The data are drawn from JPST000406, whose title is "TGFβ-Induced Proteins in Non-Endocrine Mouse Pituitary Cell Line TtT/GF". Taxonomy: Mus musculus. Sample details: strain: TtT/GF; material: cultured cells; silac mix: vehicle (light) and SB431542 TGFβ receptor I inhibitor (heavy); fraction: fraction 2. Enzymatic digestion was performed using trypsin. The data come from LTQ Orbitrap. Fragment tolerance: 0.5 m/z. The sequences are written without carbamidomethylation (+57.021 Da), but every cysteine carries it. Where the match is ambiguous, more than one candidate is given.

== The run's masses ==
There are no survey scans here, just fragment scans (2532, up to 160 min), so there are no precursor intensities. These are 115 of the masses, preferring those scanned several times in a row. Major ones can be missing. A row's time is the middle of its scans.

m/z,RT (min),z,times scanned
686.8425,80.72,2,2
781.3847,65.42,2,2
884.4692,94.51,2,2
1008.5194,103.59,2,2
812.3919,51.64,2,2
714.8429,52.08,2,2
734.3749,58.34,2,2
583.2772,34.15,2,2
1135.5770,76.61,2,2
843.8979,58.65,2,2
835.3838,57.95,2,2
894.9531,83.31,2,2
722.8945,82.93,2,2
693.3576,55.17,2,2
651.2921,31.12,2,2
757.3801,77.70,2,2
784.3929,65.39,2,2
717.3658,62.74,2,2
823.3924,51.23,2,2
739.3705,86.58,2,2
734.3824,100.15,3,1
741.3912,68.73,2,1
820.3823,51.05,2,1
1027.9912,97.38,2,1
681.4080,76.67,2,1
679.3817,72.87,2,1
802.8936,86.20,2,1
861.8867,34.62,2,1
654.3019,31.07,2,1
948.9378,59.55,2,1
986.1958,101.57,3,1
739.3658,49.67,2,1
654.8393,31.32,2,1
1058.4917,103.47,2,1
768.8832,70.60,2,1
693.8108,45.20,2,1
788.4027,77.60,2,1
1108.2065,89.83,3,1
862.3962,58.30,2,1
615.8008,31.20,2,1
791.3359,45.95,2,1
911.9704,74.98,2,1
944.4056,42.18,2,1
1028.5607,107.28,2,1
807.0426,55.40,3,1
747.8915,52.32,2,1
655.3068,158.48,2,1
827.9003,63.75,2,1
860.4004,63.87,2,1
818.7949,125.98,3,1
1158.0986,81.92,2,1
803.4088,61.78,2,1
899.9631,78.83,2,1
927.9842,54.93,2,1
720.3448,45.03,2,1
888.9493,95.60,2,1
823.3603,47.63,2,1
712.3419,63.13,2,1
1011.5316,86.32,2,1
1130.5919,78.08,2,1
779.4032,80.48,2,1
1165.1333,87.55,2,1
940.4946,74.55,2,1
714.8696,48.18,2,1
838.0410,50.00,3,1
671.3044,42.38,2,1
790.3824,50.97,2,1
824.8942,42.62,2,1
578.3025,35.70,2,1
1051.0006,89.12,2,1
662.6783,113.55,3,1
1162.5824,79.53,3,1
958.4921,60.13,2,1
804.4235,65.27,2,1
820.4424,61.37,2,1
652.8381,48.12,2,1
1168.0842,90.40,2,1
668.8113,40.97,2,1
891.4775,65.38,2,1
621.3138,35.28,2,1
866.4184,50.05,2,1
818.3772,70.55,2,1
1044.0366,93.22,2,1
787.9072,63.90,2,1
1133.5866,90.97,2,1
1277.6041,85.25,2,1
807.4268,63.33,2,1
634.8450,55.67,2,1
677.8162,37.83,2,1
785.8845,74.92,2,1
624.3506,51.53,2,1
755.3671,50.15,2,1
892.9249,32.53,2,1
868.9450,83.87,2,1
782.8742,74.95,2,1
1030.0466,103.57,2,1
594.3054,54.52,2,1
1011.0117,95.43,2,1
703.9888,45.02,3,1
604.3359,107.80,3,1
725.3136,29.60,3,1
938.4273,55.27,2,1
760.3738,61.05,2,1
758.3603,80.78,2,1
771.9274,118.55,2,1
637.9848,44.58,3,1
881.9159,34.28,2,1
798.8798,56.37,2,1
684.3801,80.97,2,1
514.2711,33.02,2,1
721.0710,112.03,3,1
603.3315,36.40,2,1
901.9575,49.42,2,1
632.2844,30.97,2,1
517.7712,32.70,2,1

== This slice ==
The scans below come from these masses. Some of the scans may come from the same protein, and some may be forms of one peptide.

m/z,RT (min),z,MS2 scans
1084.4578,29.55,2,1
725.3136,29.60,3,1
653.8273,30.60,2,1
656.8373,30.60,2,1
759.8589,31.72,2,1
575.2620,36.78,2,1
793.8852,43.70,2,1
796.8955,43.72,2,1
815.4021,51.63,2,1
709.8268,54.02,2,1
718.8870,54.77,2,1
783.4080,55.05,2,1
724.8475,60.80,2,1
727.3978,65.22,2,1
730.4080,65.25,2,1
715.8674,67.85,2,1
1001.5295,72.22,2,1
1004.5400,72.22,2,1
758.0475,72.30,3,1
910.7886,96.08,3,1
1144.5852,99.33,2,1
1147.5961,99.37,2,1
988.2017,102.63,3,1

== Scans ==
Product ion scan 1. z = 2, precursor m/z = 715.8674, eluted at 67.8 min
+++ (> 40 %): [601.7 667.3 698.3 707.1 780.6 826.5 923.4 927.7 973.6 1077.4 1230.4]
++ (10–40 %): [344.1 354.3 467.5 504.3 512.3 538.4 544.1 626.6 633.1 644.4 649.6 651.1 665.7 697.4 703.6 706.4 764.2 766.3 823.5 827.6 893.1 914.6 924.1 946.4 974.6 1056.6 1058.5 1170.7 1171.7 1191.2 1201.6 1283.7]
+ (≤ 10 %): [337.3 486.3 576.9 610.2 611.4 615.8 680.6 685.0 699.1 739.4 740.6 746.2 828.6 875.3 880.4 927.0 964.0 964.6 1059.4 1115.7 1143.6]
Proposed peptide: VTDGMFLEALNSK(+6.02) - 0.99
Protein: Unconventional myosin-Id (Myo1d, Q5SYD0)
Interpreted peaks:
354.3,y3 +NSK(+6.02)
538.4,y5 +AL
667.3,y6 +E
780.6,y7 +L
927.7,y8 +F
1058.5,y9 +M
1115.7,y10 +G
1230.4,y11 +D
615.8,y11++
504.3,b5
651.1,b6 +F
764.2,b7 +L
1077.4,b10 +EAL
337.3,y3-NH3
486.3,b5-H2O
633.1,b6-H2O
746.2,b7-H2O
875.3,b8-H2O
946.4,b9-H2O
707.1,precursor-H2O++

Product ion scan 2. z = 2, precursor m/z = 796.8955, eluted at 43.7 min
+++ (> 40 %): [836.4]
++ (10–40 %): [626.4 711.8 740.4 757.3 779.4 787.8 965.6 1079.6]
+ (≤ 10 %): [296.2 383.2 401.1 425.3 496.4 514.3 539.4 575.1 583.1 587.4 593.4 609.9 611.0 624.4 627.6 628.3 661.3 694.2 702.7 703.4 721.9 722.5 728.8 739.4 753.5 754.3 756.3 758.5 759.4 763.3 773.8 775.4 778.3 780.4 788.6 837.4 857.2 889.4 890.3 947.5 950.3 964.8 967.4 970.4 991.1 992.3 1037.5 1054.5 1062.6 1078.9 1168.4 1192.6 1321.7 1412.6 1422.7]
Proposed peptide: AVTELNEPLSNEDR(+6.02) - 0.99
Protein: 14-3-3 protein eta (Ywhah, P68510)
Interpreted peaks:
296.2,y2 +DR(+6.02)
425.3,y3 +E
539.4,y4 +N
626.4,y5 +S
739.4,y6 +L
836.4,y7 +P
965.6,y8 +E
1079.6,y9 +N
1192.6,y10 +L
1321.7,y11 +E
661.3,y11++
1422.7,y12 +T
711.8,y12++
401.1,b4
514.3,b5 +L
628.3,b6 +N
757.3,b7 +E
967.4,b9 +PL
1054.5,b10 +S
1412.6,b13 +NED
947.5,y8-H2O
1062.6,y9-NH3
383.2,b4-H2O
496.4,b5-H2O
740.4,b7-NH3
950.3,b9-NH3
1037.5,b10-NH3
787.8,precursor-H2O++
758.5,b7 iso1

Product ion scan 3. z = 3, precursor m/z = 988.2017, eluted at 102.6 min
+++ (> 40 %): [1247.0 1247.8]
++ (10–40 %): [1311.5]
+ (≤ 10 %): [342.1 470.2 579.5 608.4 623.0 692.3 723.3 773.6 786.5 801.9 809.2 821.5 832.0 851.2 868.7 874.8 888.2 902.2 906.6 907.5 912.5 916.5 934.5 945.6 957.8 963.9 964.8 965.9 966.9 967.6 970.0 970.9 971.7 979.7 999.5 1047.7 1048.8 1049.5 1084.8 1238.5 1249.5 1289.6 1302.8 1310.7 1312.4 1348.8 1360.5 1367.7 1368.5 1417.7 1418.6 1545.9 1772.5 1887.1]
Proposed peptide: DLLQPEVAVALLEAQAGTGHIIDPATSAR(+6.02) - 0.99
Protein: Plectin (Plec, Q9QXS1)
Interpreted peaks:
608.4,y6
907.5,y18++
963.9,y19++ +L
1049.5,y21++ +VA
1084.8,y22++ +A
1247.0,y25++ +PEV
1311.5,y26++ +Q
874.8,y26+++
912.5,y27+++ +L
470.2,b4

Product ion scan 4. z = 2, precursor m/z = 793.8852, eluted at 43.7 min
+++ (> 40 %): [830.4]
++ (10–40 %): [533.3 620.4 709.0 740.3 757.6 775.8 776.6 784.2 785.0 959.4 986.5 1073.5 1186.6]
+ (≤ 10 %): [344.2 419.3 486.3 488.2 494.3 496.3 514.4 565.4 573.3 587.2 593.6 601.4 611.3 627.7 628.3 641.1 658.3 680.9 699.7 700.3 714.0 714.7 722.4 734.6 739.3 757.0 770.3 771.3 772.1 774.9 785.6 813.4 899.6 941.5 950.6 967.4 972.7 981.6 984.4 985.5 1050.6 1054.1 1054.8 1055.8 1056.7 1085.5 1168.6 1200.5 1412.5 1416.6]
Compared with scan 2, this peptide measures about 6.02 Da lighter. The peaks in common include that scan's b5, b6, b7 and b9. Moved by the same mass: scan 2's y3 to 419.3, y4 to 533.3, y5 to 620.4, y7 to 830.4, y8 to 959.4.
Proposed peptide: AVTELNEPLSNEDR - 0.99
Protein: 14-3-3 protein eta (Ywhah, P68510)
Interpreted peaks:
419.3,y3 +EDR
533.3,y4 +N
620.4,y5 +S
830.4,y7 +PL
959.4,y8 +E
1073.5,y9 +N
1186.6,y10 +L
658.3,y11++ +E
1416.6,y12 +T
709.0,y12++
514.4,b5
628.3,b6 +N
757.6,b7 +E
967.4,b9 +PL
813.4,y7-NH3
941.5,y8-H2O
496.3,b5-H2O
611.3,b6-NH3
739.3,b7-H2O
740.3,b7-NH3
950.6,b9-NH3
486.3,a5
785.0,precursor-H2O++

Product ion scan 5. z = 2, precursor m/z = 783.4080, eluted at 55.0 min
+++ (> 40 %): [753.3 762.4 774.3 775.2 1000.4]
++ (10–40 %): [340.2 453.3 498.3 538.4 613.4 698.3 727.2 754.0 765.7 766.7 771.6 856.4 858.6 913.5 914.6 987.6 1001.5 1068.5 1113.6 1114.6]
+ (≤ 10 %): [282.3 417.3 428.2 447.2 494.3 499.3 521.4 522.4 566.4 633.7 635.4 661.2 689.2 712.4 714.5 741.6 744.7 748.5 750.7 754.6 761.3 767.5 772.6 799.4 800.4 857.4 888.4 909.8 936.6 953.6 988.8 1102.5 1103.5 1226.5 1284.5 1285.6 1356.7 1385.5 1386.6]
Proposed peptide: IPELLSGGSVDSETR(+6.02) - 0.99
Protein: Leukocyte elastase inhibitor (Serpinb9, O08797)
Interpreted peaks:
282.3,y2 +TR(+6.02)
498.3,y4 +SE
613.4,y5 +D
712.4,y6 +V
799.4,y7 +S
856.4,y8 +G
913.5,y9 +G
1000.4,y10 +S
1113.6,y11 +L
727.2,y14++ +PEL
340.2,b3 +IPE
453.3,b4 +L
566.4,b5 +L
767.5,b8 +SGG
953.6,b10 +SV
1068.5,b11 +D
635.4,b6-H2O
538.4,a5
774.3,precursor-H2O++
499.3,y4 iso1
800.4,y7 iso1
857.4,y8 iso1
914.6,y9 iso1
1001.5,y10 iso1
1114.6,y11 iso1

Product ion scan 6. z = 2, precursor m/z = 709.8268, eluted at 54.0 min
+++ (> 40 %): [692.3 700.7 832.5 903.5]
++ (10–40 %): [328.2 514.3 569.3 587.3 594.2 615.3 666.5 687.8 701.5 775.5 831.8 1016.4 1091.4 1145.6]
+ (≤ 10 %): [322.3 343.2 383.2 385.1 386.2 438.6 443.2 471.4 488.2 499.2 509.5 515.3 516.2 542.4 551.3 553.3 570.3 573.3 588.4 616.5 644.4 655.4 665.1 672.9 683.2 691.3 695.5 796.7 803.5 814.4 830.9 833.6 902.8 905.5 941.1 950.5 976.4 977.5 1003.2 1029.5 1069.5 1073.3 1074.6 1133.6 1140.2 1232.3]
Proposed peptide: WSELAGCTADFR(+6.02) - 0.99
Protein: Vesicular integral-membrane protein VIP36 (Lman2, Q9DBH5)
Interpreted peaks:
328.2,y2 +FR(+6.02)
443.2,y3 +D
514.3,y4 +A
615.3,y5 +T
775.5,y6 +C
832.5,y7 +G
903.5,y8 +A
1016.4,y9 +L
1145.6,y10 +E
587.3,b5
644.4,b6 +G
905.5,b8 +CT
976.4,b9 +A
1091.4,b10 +D
814.4,y7-H2O
385.1,b3-H2O
569.3,b5-H2O
488.2,a4
700.7,precursor-H2O++
570.3,b5-H2O iso1
588.4,b5 iso1
616.5,y5 iso1
833.6,y7 iso1
977.5,b9 iso1

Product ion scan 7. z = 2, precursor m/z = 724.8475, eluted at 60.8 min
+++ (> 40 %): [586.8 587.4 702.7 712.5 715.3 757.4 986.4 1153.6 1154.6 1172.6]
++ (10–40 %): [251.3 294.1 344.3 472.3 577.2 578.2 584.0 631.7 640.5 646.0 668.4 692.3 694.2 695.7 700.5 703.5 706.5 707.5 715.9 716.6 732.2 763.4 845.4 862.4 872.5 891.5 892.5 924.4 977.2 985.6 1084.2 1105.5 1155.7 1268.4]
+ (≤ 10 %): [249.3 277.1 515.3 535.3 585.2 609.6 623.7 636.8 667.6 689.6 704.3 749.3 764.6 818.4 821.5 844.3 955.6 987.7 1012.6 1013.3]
Proposed peptide: IYWNDGLDQYR(+6.02) - 0.99
Protein: Bifunctional 3'-phosphoadenosine 5'-phosphosulfate synthase 1 (Papss1, Q60967)
Interpreted peaks:
344.3,y2 +YR(+6.02)
472.3,y3 +Q
587.4,y4 +D
700.5,y5 +L
757.4,y6 +G
872.5,y7 +D
986.4,y8 +N
1172.6,y9 +W
586.8,y9++
668.4,y10++ +Y
277.1,b2 +IY
692.3,b5 +WND
749.3,b6 +G
862.4,b7 +L
1105.5,b9 +DQ
732.2,b6-NH3
844.3,b7-H2O
845.4,b7-NH3
249.3,a2
715.9,precursor-H2O++

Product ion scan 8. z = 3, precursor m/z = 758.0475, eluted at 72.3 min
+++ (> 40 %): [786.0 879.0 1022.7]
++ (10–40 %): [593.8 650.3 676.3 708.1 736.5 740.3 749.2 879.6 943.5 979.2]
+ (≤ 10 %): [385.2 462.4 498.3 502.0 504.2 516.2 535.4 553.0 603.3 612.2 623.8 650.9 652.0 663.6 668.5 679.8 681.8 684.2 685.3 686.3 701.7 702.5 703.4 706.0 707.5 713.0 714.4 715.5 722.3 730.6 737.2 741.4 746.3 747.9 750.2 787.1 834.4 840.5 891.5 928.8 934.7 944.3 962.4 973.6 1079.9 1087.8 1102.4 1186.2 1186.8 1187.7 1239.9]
Proposed peptide: IDSAEWGVDLPSVEAQLGSHR(+6.02) - 0.99
Protein: Plectin (Plec, Q9QXS1)
Interpreted peaks:
593.8,y11++
650.3,y12++ +L
708.1,y13++ +D
786.0,y15++ +GV
879.0,y16++ +W
943.5,y17++ +E
979.2,y18++ +A
1022.7,y19++ +S
1079.9,y20++ +D
516.2,b5
686.3,y6-NH3
676.3,b13-H2O++ or y19-H2O+++

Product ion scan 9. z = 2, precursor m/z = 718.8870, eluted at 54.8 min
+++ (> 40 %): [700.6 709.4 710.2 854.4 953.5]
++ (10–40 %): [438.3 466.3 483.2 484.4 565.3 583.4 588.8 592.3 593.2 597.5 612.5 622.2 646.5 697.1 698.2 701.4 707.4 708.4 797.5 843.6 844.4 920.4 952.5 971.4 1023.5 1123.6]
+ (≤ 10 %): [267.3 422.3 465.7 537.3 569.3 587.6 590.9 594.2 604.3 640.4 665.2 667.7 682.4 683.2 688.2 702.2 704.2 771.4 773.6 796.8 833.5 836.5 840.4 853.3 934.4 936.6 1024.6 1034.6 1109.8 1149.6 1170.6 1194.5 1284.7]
Proposed peptide: ELAGIVGSLNSENK(+6.02) - 0.99
Protein: THUMP domain-containing protein 1 (Thumpd1, Q99J36)
Interpreted peaks:
267.3,y2 +NK(+6.02)
483.2,y4 +SE
597.5,y5 +N
797.5,y7 +SL
854.4,y8 +G
953.5,y9 +V
1123.6,y11 +GI
484.4,b5
583.4,b6 +V
640.4,b7 +G
840.4,b9 +SL
1170.6,b12 +NSE
1284.7,b13 +N
836.5,y8-H2O
565.3,b6-H2O
1023.5,b11-H2O
466.3,b5-H2O or y4-NH3

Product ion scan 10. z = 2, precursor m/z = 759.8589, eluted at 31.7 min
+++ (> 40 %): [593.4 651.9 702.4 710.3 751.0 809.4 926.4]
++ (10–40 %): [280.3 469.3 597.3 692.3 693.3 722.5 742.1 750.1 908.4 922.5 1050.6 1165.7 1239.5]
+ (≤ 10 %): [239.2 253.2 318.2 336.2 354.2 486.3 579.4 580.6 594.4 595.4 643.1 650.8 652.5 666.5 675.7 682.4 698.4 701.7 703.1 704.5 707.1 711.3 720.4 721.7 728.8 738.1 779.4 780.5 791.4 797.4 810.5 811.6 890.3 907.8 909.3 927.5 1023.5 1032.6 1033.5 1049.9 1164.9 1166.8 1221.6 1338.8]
Proposed peptide: DTHDQLSEPSEVR(+6.02) - 0.99
Protein: Plectin (Plec, Q9QXS1)
Interpreted peaks:
280.3,y2 +VR(+6.02)
593.4,y5 +PSE
722.5,y6 +E
809.4,y7 +S
922.5,y8 +L
1050.6,y9 +Q
1165.7,y10 +D
651.9,y11++ +H
702.4,y12++ +T
354.2,b3 +DTH
469.3,b4 +D
597.3,b5 +Q
710.3,b6 +L
797.4,b7 +S
926.4,b8 +E
1023.5,b9 +P
1239.5,b11 +SE
1338.8,b12 +V
704.5,y6-H2O
791.4,y7-H2O
1032.6,y9-H2O
1033.5,y9-NH3
643.1,y11-H2O++
336.2,b3-H2O
579.4,b5-H2O
692.3,b6-H2O
779.4,b7-H2O
908.4,b8-H2O
1221.6,b11-H2O
682.4,a6
751.0,precursor-H2O++
594.4,y5 iso1
711.3,b6 iso1
810.5,y7 iso1
927.5,b8 iso1
1166.8,y10 iso1

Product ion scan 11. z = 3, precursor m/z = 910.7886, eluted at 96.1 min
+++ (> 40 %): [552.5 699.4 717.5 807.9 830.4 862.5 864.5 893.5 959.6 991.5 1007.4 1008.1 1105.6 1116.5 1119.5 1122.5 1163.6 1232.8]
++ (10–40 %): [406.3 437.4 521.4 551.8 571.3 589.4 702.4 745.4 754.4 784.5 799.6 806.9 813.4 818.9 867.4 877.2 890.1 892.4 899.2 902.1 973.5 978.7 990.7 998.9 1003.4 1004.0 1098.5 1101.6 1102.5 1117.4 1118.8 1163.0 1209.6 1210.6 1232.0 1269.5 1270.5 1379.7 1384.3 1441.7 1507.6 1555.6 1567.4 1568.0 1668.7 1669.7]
Proposed peptide: MYSYVTEELPQLINANFPVDPQR(+6.02) - 0.90
Protein: S-formylglutathione hydrolase (Esd, Q9R0P3)
Interpreted peaks:
406.3,y3 +PQR(+6.02)
521.4,y4 +D
717.5,y6 +PV
864.5,y7 +F
978.7,y8 +N
1163.6,y10 +NA
807.9,y14++
745.4,b6
1003.4,b8 +EE
1116.5,b9 +L
1568.0,b13
784.5,b13++
877.2,b15++ +NA
1007.4,b17++ +NF
1105.6,b19++ +PV
1163.0,b20++ +D
1098.5,b9-H2O
1117.4,b9 iso1

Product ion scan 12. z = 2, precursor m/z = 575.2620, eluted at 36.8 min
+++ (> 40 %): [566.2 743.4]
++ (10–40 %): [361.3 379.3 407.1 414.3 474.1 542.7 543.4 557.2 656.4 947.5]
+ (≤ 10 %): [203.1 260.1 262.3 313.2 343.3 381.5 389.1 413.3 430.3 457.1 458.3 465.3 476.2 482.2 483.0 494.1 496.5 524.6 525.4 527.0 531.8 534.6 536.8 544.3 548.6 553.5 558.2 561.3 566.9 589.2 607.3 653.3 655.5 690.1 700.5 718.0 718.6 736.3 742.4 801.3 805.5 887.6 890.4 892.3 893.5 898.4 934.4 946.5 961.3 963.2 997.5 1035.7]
Proposed peptide: SDGFSIETCK(+6.02) - 0.99
Protein: Calpain-2 catalytic subunit (Capn2, O08529)
Interpreted peaks:
313.2,y2 +CK(+6.02)
414.3,y3 +T
543.4,y4 +E
656.4,y5 +I
743.4,y6 +S
890.4,y7 +F
947.5,y8 +G
474.1,y8++
531.8,y9++ +D
203.1,b2 +SD
260.1,b3 +G
407.1,b4 +F
494.1,b5 +S
607.3,b6 +I
736.3,b7 +E
997.5,b9 +TC
525.4,y4-H2O
389.1,b4-H2O
476.2,b5-H2O
589.2,b6-H2O
379.3,a4
566.2,precursor-H2O++
544.3,y4 iso1

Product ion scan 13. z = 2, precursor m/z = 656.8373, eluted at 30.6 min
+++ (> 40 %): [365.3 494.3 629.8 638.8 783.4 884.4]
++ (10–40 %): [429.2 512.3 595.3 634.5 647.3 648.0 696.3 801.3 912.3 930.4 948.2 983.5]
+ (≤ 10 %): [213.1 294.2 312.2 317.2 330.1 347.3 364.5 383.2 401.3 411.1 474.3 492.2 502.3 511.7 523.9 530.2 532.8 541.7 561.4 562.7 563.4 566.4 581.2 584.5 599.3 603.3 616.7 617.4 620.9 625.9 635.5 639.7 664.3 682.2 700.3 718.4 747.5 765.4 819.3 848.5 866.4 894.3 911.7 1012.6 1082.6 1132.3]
Proposed peptide: ETVVTSTTEPSR(+6.02) - 0.99
Protein: Glucosidase 2 subunit beta (Prkcsh, O08795)
Interpreted peaks:
365.3,y3 +PSR(+6.02)
494.3,y4 +E
595.3,y5 +T
696.3,y6 +T
783.4,y7 +S
884.4,y8 +T
983.5,y9 +V
492.2,y9++
1082.6,y10 +V
541.7,y10++
330.1,b3 +ETV
429.2,b4 +V
530.2,b5 +T
617.4,b6 +S
718.4,b7 +T
819.3,b8 +T
347.3,y3-H2O
765.4,y7-H2O
383.2,y7-H2O++
866.4,y8-H2O
213.1,b2-H2O
312.2,b3-H2O
512.3,b5-H2O
599.3,b6-H2O
700.3,b7-H2O
801.3,b8-H2O
930.4,b9-H2O
401.3,a4
648.0,precursor-H2O++

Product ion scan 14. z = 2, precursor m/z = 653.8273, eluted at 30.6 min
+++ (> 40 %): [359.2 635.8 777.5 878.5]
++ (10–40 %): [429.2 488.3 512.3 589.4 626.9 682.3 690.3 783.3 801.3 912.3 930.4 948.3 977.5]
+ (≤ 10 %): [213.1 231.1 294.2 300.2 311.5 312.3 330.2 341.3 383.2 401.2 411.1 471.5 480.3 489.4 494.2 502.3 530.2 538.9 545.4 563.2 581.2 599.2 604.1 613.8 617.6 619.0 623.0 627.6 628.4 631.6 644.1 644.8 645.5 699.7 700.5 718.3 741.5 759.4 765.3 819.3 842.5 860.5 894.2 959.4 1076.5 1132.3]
Compared with scan 13, the neutral mass is about 6.02 Da lighter. Recurring here: scan 13's b3, b4, b5, b6, b7 and b8. Shifted by that mass: that scan's y3 to 359.2, y4 to 488.3, y5 to 589.4, y6 to 690.3, y7 to 777.5.
Proposed peptide: ETVVTSTTEPSR - 0.99
Protein: Glucosidase 2 subunit beta (Prkcsh, O08795)
Interpreted peaks:
359.2,y3 +PSR
488.3,y4 +E
589.4,y5 +T
690.3,y6 +T
777.5,y7 +S
878.5,y8 +T
977.5,y9 +V
1076.5,y10 +V
538.9,y10++
330.2,b3 +ETV
429.2,b4 +V
530.2,b5 +T
617.6,b6 +S
718.3,b7 +T
819.3,b8 +T
948.3,b9 +E
341.3,y3-H2O
759.4,y7-H2O
860.5,y8-H2O
312.3,b3-H2O
411.1,b4-H2O
512.3,b5-H2O
599.2,b6-H2O
700.5,b7-H2O
801.3,b8-H2O
930.4,b9-H2O
401.2,a4
644.8,precursor-H2O++

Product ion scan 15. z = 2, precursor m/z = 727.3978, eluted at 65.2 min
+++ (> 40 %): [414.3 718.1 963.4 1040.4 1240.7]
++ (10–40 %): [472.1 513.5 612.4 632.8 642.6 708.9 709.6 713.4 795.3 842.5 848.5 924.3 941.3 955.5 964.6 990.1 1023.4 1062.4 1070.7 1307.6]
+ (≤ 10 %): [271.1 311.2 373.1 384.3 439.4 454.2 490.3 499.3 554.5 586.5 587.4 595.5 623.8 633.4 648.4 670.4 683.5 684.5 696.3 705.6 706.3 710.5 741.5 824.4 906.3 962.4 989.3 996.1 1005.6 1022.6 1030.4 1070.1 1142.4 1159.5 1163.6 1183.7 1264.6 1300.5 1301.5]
Proposed peptide: NVGLDIEAEVPAVK - 0.99
Protein: T-complex protein 1 subunit theta (Cct8, P42932)
Interpreted peaks:
414.3,y4
513.5,y5 +V
642.6,y6 +E
713.4,y7 +A
842.5,y8 +E
955.5,y9 +I
1070.7,y10 +D
1183.7,y11 +L
1240.7,y12 +G
670.4,y13++ +V
271.1,b3 +NVG
384.3,b4 +L
499.3,b5 +D
612.4,b6 +I
741.5,b7 +E
941.3,b9 +AE
1040.4,b10 +V
1307.6,b13 +PAV
696.3,y7-NH3
824.4,y8-H2O
595.5,b6-NH3
795.3,b8-NH3
1022.6,b10-H2O
1023.4,b10-NH3
718.1,precursor-H2O++

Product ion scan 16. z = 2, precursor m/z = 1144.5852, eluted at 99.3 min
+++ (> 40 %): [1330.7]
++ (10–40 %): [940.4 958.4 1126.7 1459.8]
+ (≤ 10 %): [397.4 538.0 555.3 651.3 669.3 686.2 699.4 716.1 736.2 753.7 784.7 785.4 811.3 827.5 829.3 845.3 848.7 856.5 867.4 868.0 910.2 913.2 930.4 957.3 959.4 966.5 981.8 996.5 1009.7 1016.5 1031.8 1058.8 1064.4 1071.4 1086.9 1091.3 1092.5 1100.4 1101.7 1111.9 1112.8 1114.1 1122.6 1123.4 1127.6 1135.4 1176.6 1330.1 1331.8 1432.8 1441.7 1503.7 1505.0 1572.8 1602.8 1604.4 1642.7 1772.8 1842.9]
Proposed peptide: LLCESLLEPGCQLESLWIK - 0.99
Protein: Ribonuclease inhibitor (Rnh1, Q91VI7)
Interpreted peaks:
1176.6,y9
1330.7,y11 +PG
1459.8,y12 +E
1572.8,y13 +L
1031.8,y17++
829.3,b7
958.4,b8 +E
1842.9,b16
1441.7,y12-H2O
811.3,b7-H2O
940.4,b8-H2O
959.4,b8 iso1
1331.8,y11 iso1

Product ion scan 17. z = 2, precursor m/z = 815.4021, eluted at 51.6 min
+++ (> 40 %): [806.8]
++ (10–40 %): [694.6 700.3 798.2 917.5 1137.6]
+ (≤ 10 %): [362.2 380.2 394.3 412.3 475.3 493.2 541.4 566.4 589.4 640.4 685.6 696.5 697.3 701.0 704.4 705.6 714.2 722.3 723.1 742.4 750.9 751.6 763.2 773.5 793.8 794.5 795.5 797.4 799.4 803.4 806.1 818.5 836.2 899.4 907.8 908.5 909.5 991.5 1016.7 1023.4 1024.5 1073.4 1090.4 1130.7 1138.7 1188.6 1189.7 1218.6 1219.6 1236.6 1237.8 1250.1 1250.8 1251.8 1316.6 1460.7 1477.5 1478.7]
Proposed peptide: ELHLNDNPMGDAGLK(+6.02) - 0.99
Protein: Ribonuclease inhibitor (Rnh1, Q91VI7)
Interpreted peaks:
394.3,y4
566.4,y6 +GD
697.3,y7 +M
794.5,y8 +P
908.5,y9 +N
1023.4,y10 +D
1137.6,y11 +N
694.6,y13++ +HL
750.9,y14++ +L
380.2,b3 +ELH
722.3,b6 +LND
1236.6,b11
362.2,b3-H2O
704.4,b6-H2O
1218.6,b11-H2O
1219.6,b11-NH3
806.8,precursor-H2O++
705.6,b6-H2O iso1
723.1,b6 iso1
795.5,y8 iso1
909.5,y9 iso1
1024.5,y10 iso1
1138.7,y11 iso1
1237.8,b11 iso1

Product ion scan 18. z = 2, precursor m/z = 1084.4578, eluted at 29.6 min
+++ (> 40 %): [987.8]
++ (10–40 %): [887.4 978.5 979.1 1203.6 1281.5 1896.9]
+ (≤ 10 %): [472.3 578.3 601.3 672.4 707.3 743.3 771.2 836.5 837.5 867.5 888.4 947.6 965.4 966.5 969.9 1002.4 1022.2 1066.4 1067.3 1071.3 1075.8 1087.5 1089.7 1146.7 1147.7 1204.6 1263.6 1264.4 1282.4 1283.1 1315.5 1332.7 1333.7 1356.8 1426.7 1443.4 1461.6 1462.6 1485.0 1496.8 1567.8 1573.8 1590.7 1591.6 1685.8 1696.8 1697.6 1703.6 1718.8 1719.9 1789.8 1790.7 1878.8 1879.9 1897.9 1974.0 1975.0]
Proposed peptide: GHPSAGAEEEGGSDGSAAEAEPR - 0.99
Protein: Eukaryotic translation initiation factor 3 subunit B (Eif3b, Q8JZQ9)
Interpreted peaks:
472.3,y4
601.3,y5 +E
672.4,y6 +A
743.3,y7 +A
887.4,y9 +GS
1002.4,y10 +D
1146.7,y12 +GS
1203.6,y13 +G
1332.7,y14 +E
1461.6,y15 +E
1590.7,y16 +E
1718.8,y18 +GA
1789.8,y19 +A
1974.0,y21 +PS
987.8,y21++
578.3,b7
707.3,b8 +E
965.4,b10 +EE
1281.5,b14
1567.8,b18
1696.8,b19 +E
1896.9,b21 +AE
1573.8,y16-NH3
978.5,y21-H2O++
1263.6,b14-H2O
1878.8,b21-H2O
888.4,y9 iso1
966.5,b10 iso1
1204.6,y13 iso1
1282.4,b14 iso1
1333.7,y14 iso1
1462.6,y15 iso1
1591.6,y16 iso1
1697.6,b19 iso1
1790.7,y19 iso1
1897.9,b21 iso1
1975.0,y21 iso1

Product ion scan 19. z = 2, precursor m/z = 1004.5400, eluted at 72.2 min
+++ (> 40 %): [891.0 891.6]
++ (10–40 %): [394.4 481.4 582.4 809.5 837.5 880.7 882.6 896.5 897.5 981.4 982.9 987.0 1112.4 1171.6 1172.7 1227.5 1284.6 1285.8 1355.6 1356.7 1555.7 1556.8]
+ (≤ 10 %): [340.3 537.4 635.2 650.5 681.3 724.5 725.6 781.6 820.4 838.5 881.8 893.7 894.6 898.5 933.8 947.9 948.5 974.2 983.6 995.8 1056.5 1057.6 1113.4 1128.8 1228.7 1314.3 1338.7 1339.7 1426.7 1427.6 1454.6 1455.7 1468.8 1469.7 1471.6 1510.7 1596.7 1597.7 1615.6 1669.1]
Proposed peptide: LNPQTGLIDYDQLALTAR(+6.02) - 0.99
Protein: Serine hydroxymethyltransferase, mitochondrial (Shmt2, Q9CZN7)
Interpreted peaks:
650.5,y6
893.7,y8 +DQ
1056.5,y9 +Y
1171.6,y10 +D
1284.6,y11 +I
1555.7,y14 +TGL
891.0,y16++ +PQ
947.9,y17++ +N
724.5,b7
837.5,b8 +I
1471.6,b13
820.4,b8-NH3
809.5,a8
838.5,b8 iso1
894.6,y8 iso1
1057.6,y9 iso1
1172.7,y10 iso1
1556.8,y14 iso1

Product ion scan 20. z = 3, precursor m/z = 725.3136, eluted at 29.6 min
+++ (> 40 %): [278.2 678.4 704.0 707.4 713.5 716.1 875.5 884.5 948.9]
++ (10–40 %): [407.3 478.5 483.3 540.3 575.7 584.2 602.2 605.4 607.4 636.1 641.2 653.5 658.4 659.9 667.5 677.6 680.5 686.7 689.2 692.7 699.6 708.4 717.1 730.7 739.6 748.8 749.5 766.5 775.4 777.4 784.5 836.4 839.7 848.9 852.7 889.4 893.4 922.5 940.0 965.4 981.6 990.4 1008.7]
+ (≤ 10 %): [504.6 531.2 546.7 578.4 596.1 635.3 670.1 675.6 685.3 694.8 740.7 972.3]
Against scan 18, this peptide measures about 6.02 Da heavier. Recurring here: scan 18's b7, b8 and b10. Shifted by that mass: scan 18's y4 to 478.5, y5 to 607.4, y6 to 678.4, y7 to 749.5, y9 to 893.4.
Proposed peptide: GHPSAGAEEEGGSDGSAAEAEPR(+6.02) - 0.99
Protein: Eukaryotic translation initiation factor 3 subunit B (Eif3b, Q8JZQ9)
Interpreted peaks:
278.2,y2 +PR(+6.02)
407.3,y3 +E
478.5,y4 +A
607.4,y5 +E
678.4,y6 +A
749.5,y7 +A
893.4,y9 +GS
605.4,y13++
990.4,y21++
578.4,b7
707.4,b8 +E
965.4,b10 +EE
483.3,b10++
540.3,b12++ +GG
584.2,b13++ +S
713.5,b16++ +DGS
748.8,b17++ +A
784.5,b18++ +A
848.9,b19++ +E
884.5,b20++ +A
948.9,b21++ +E
940.0,b21-H2O++
670.1,y14++ or b15++
836.4,b9 or y8
875.5,b20-H2O++ or y9-H2O
708.4,b8 iso1

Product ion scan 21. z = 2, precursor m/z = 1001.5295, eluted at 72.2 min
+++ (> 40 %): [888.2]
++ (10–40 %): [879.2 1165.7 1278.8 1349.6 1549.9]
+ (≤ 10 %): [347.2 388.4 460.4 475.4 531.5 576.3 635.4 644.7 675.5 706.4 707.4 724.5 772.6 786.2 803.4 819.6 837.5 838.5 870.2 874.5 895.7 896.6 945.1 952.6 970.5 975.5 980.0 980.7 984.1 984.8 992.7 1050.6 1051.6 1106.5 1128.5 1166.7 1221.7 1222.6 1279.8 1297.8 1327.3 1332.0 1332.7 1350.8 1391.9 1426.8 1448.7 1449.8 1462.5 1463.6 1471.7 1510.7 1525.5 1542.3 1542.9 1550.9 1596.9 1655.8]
Relative to scan 19, this peptide measures about 6.02 Da lighter. Shared peaks include scan 19's b7, b8 and b13. Shifted by that mass, divided by the ion's charge: that scan's y9 to 1050.6, y10 to 1165.7, y11 to 1278.8, y14 to 1549.9, y16++ to 888.2.
Proposed peptide: LNPQTGLIDYDQLALTAR - 0.99
Protein: Serine hydroxymethyltransferase, mitochondrial (Shmt2, Q9CZN7)
Interpreted peaks:
347.2,y3 +TAR
460.4,y4 +L
531.5,y5 +A
772.6,y7 +QL
1050.6,y9 +YD
1165.7,y10 +D
1278.8,y11 +I
1391.9,y12 +L
1448.7,y13 +G
1549.9,y14 +T
888.2,y16++ +PQ
945.1,y17++ +N
724.5,b7
837.5,b8 +I
952.6,b9 +D
1471.7,b13
1655.8,b15 +AL
879.2,y16-H2O++
706.4,b7-H2O
707.4,b7-NH3
819.6,b8-H2O
992.7,precursor-H2O++
838.5,b8 iso1
1051.6,y9 iso1
1166.7,y10 iso1
1279.8,y11 iso1
1449.8,y13 iso1
1550.9,y14 iso1

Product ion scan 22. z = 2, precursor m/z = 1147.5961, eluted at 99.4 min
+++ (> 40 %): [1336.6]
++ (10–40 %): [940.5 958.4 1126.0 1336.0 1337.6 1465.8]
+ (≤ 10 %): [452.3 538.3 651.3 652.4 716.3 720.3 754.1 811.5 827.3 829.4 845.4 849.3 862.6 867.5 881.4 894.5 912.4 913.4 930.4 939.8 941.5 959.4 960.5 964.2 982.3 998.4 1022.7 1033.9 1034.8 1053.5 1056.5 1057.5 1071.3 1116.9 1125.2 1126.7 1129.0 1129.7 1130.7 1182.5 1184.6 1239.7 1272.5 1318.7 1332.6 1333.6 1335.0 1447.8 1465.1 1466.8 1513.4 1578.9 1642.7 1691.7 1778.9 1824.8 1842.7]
Compared with scan 16, this peptide measures about 6.02 Da heavier. Shared peaks include that scan's b7, b8 and b16. Moved by the same mass: scan 16's y9 to 1182.5, y11 to 1336.6, y12 to 1465.8, y13 to 1578.9.
Proposed peptide: LLCESLLEPGCQLESLWIK(+6.02) - 0.99
Protein: Ribonuclease inhibitor (Rnh1, Q91VI7)
Interpreted peaks:
652.4,y5
894.5,y7 +LE
1182.5,y9 +CQ
1336.6,y11 +PG
1465.8,y12 +E
1578.9,y13 +L
716.3,b6
829.4,b7 +L
958.4,b8 +E
1642.7,b14
1842.7,b16 +SL
1318.7,y11-H2O
1447.8,y12-H2O
811.5,b7-H2O
940.5,b8-H2O
930.4,a8
941.5,b8-H2O iso1
959.4,b8 iso1
1337.6,y11 iso1
1466.8,y12 iso1

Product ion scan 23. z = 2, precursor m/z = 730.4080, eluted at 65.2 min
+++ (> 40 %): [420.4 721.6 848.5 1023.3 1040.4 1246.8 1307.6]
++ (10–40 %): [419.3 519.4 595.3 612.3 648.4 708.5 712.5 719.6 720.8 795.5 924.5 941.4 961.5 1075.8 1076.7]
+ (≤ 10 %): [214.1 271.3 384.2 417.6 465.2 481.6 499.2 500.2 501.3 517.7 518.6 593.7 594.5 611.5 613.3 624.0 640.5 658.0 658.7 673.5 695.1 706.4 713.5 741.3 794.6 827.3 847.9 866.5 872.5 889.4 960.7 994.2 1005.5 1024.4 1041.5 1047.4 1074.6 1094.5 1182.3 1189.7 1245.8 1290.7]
Relative to scan 15, this peptide measures about 6.02 Da heavier. The peaks in common include scan 15's b3, b4, b5, b6, b7, b9, b10 and b13. Moved by the same mass: that scan's y4 to 420.4, y5 to 519.4, y6 to 648.4, y7 to 719.6, y8 to 848.5.
Proposed peptide: NVGLDIEAEVPAVK(+6.02) - 0.99
Protein: T-complex protein 1 subunit theta (Cct8, P42932)
Interpreted peaks:
420.4,y4
519.4,y5 +V
648.4,y6 +E
719.6,y7 +A
848.5,y8 +E
961.5,y9 +I
1076.7,y10 +D
1189.7,y11 +L
1246.8,y12 +G
624.0,y12++
673.5,y13++ +V
214.1,b2 +NV
271.3,b3 +G
384.2,b4 +L
499.2,b5 +D
612.3,b6 +I
741.3,b7 +E
941.4,b9 +AE
1040.4,b10 +V
1307.6,b13 +PAV
794.6,b8-H2O
795.5,b8-NH3
924.5,b9-NH3
1290.7,b13-NH3
595.3,b6-NH3 or y11++
721.6,precursor-H2O++
613.3,b6 iso1
1041.5,b10 iso1

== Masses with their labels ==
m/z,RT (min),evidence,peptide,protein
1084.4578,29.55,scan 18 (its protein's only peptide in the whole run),GHPSAGAEEEGGSDGSAAEAEPR,Eif3b (rests on one peptide)
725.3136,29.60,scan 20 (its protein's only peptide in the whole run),GHPSAGAEEEGGSDGSAAEAEPR(+6.02),Eif3b (rests on one peptide)
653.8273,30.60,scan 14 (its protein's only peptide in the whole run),ETVVTSTTEPSR,Prkcsh (rests on one peptide)
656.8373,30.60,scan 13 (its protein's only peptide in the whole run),ETVVTSTTEPSR(+6.02),Prkcsh (rests on one peptide)
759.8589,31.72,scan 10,DTHDQLSEPSEVR(+6.02),Plec
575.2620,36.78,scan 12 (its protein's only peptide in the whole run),SDGFSIETCK(+6.02),Capn2 (rests on one peptide)
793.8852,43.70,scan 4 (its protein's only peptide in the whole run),AVTELNEPLSNEDR,Ywhah (rests on one peptide)
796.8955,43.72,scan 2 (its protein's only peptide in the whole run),AVTELNEPLSNEDR(+6.02),Ywhah (rests on one peptide)
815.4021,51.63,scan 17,ELHLNDNPMGDAGLK(+6.02),Rnh1
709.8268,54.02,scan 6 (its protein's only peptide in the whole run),WSELAGCTADFR(+6.02),Lman2 (rests on one peptide)
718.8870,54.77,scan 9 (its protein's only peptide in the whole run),ELAGIVGSLNSENK(+6.02),Thumpd1 (rests on one peptide)
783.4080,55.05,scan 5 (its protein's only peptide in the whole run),IPELLSGGSVDSETR(+6.02),Serpinb9 (rests on one peptide)
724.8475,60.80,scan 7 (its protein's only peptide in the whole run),IYWNDGLDQYR(+6.02),Papss1 (rests on one peptide)
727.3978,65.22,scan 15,NVGLDIEAEVPAVK,Cct8
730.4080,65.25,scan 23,NVGLDIEAEVPAVK(+6.02),Cct8
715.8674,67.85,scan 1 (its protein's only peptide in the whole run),VTDGMFLEALNSK(+6.02),Myo1d (rests on one peptide)
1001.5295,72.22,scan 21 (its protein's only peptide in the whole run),LNPQTGLIDYDQLALTAR,Shmt2 (rests on one peptide)
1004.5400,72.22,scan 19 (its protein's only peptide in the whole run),LNPQTGLIDYDQLALTAR(+6.02),Shmt2 (rests on one peptide)
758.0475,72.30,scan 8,IDSAEWGVDLPSVEAQLGSHR(+6.02),Plec
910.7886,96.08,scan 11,MYSYVTEELPQLINANFPVDPQR(+6.02),Esd
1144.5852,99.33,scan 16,LLCESLLEPGCQLESLWIK,Rnh1
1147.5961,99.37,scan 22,LLCESLLEPGCQLESLWIK(+6.02),Rnh1
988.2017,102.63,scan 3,DLLQPEVAVALLEAQAGTGHIIDPATSAR(+6.02),Plec

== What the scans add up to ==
- Scans 3, 8 and 10: 3 peptides of Plectin (Plec, Q9QXS1). These scans cover residues 684-704, 3191-3219 and 3976-3988 of its 4691 residues.
- Scans 16, 17 and 22: 2 peptides of Ribonuclease inhibitor (Rnh1, Q91VI7). These scans cover residues 112-126 and 298-316 of its 456 residues.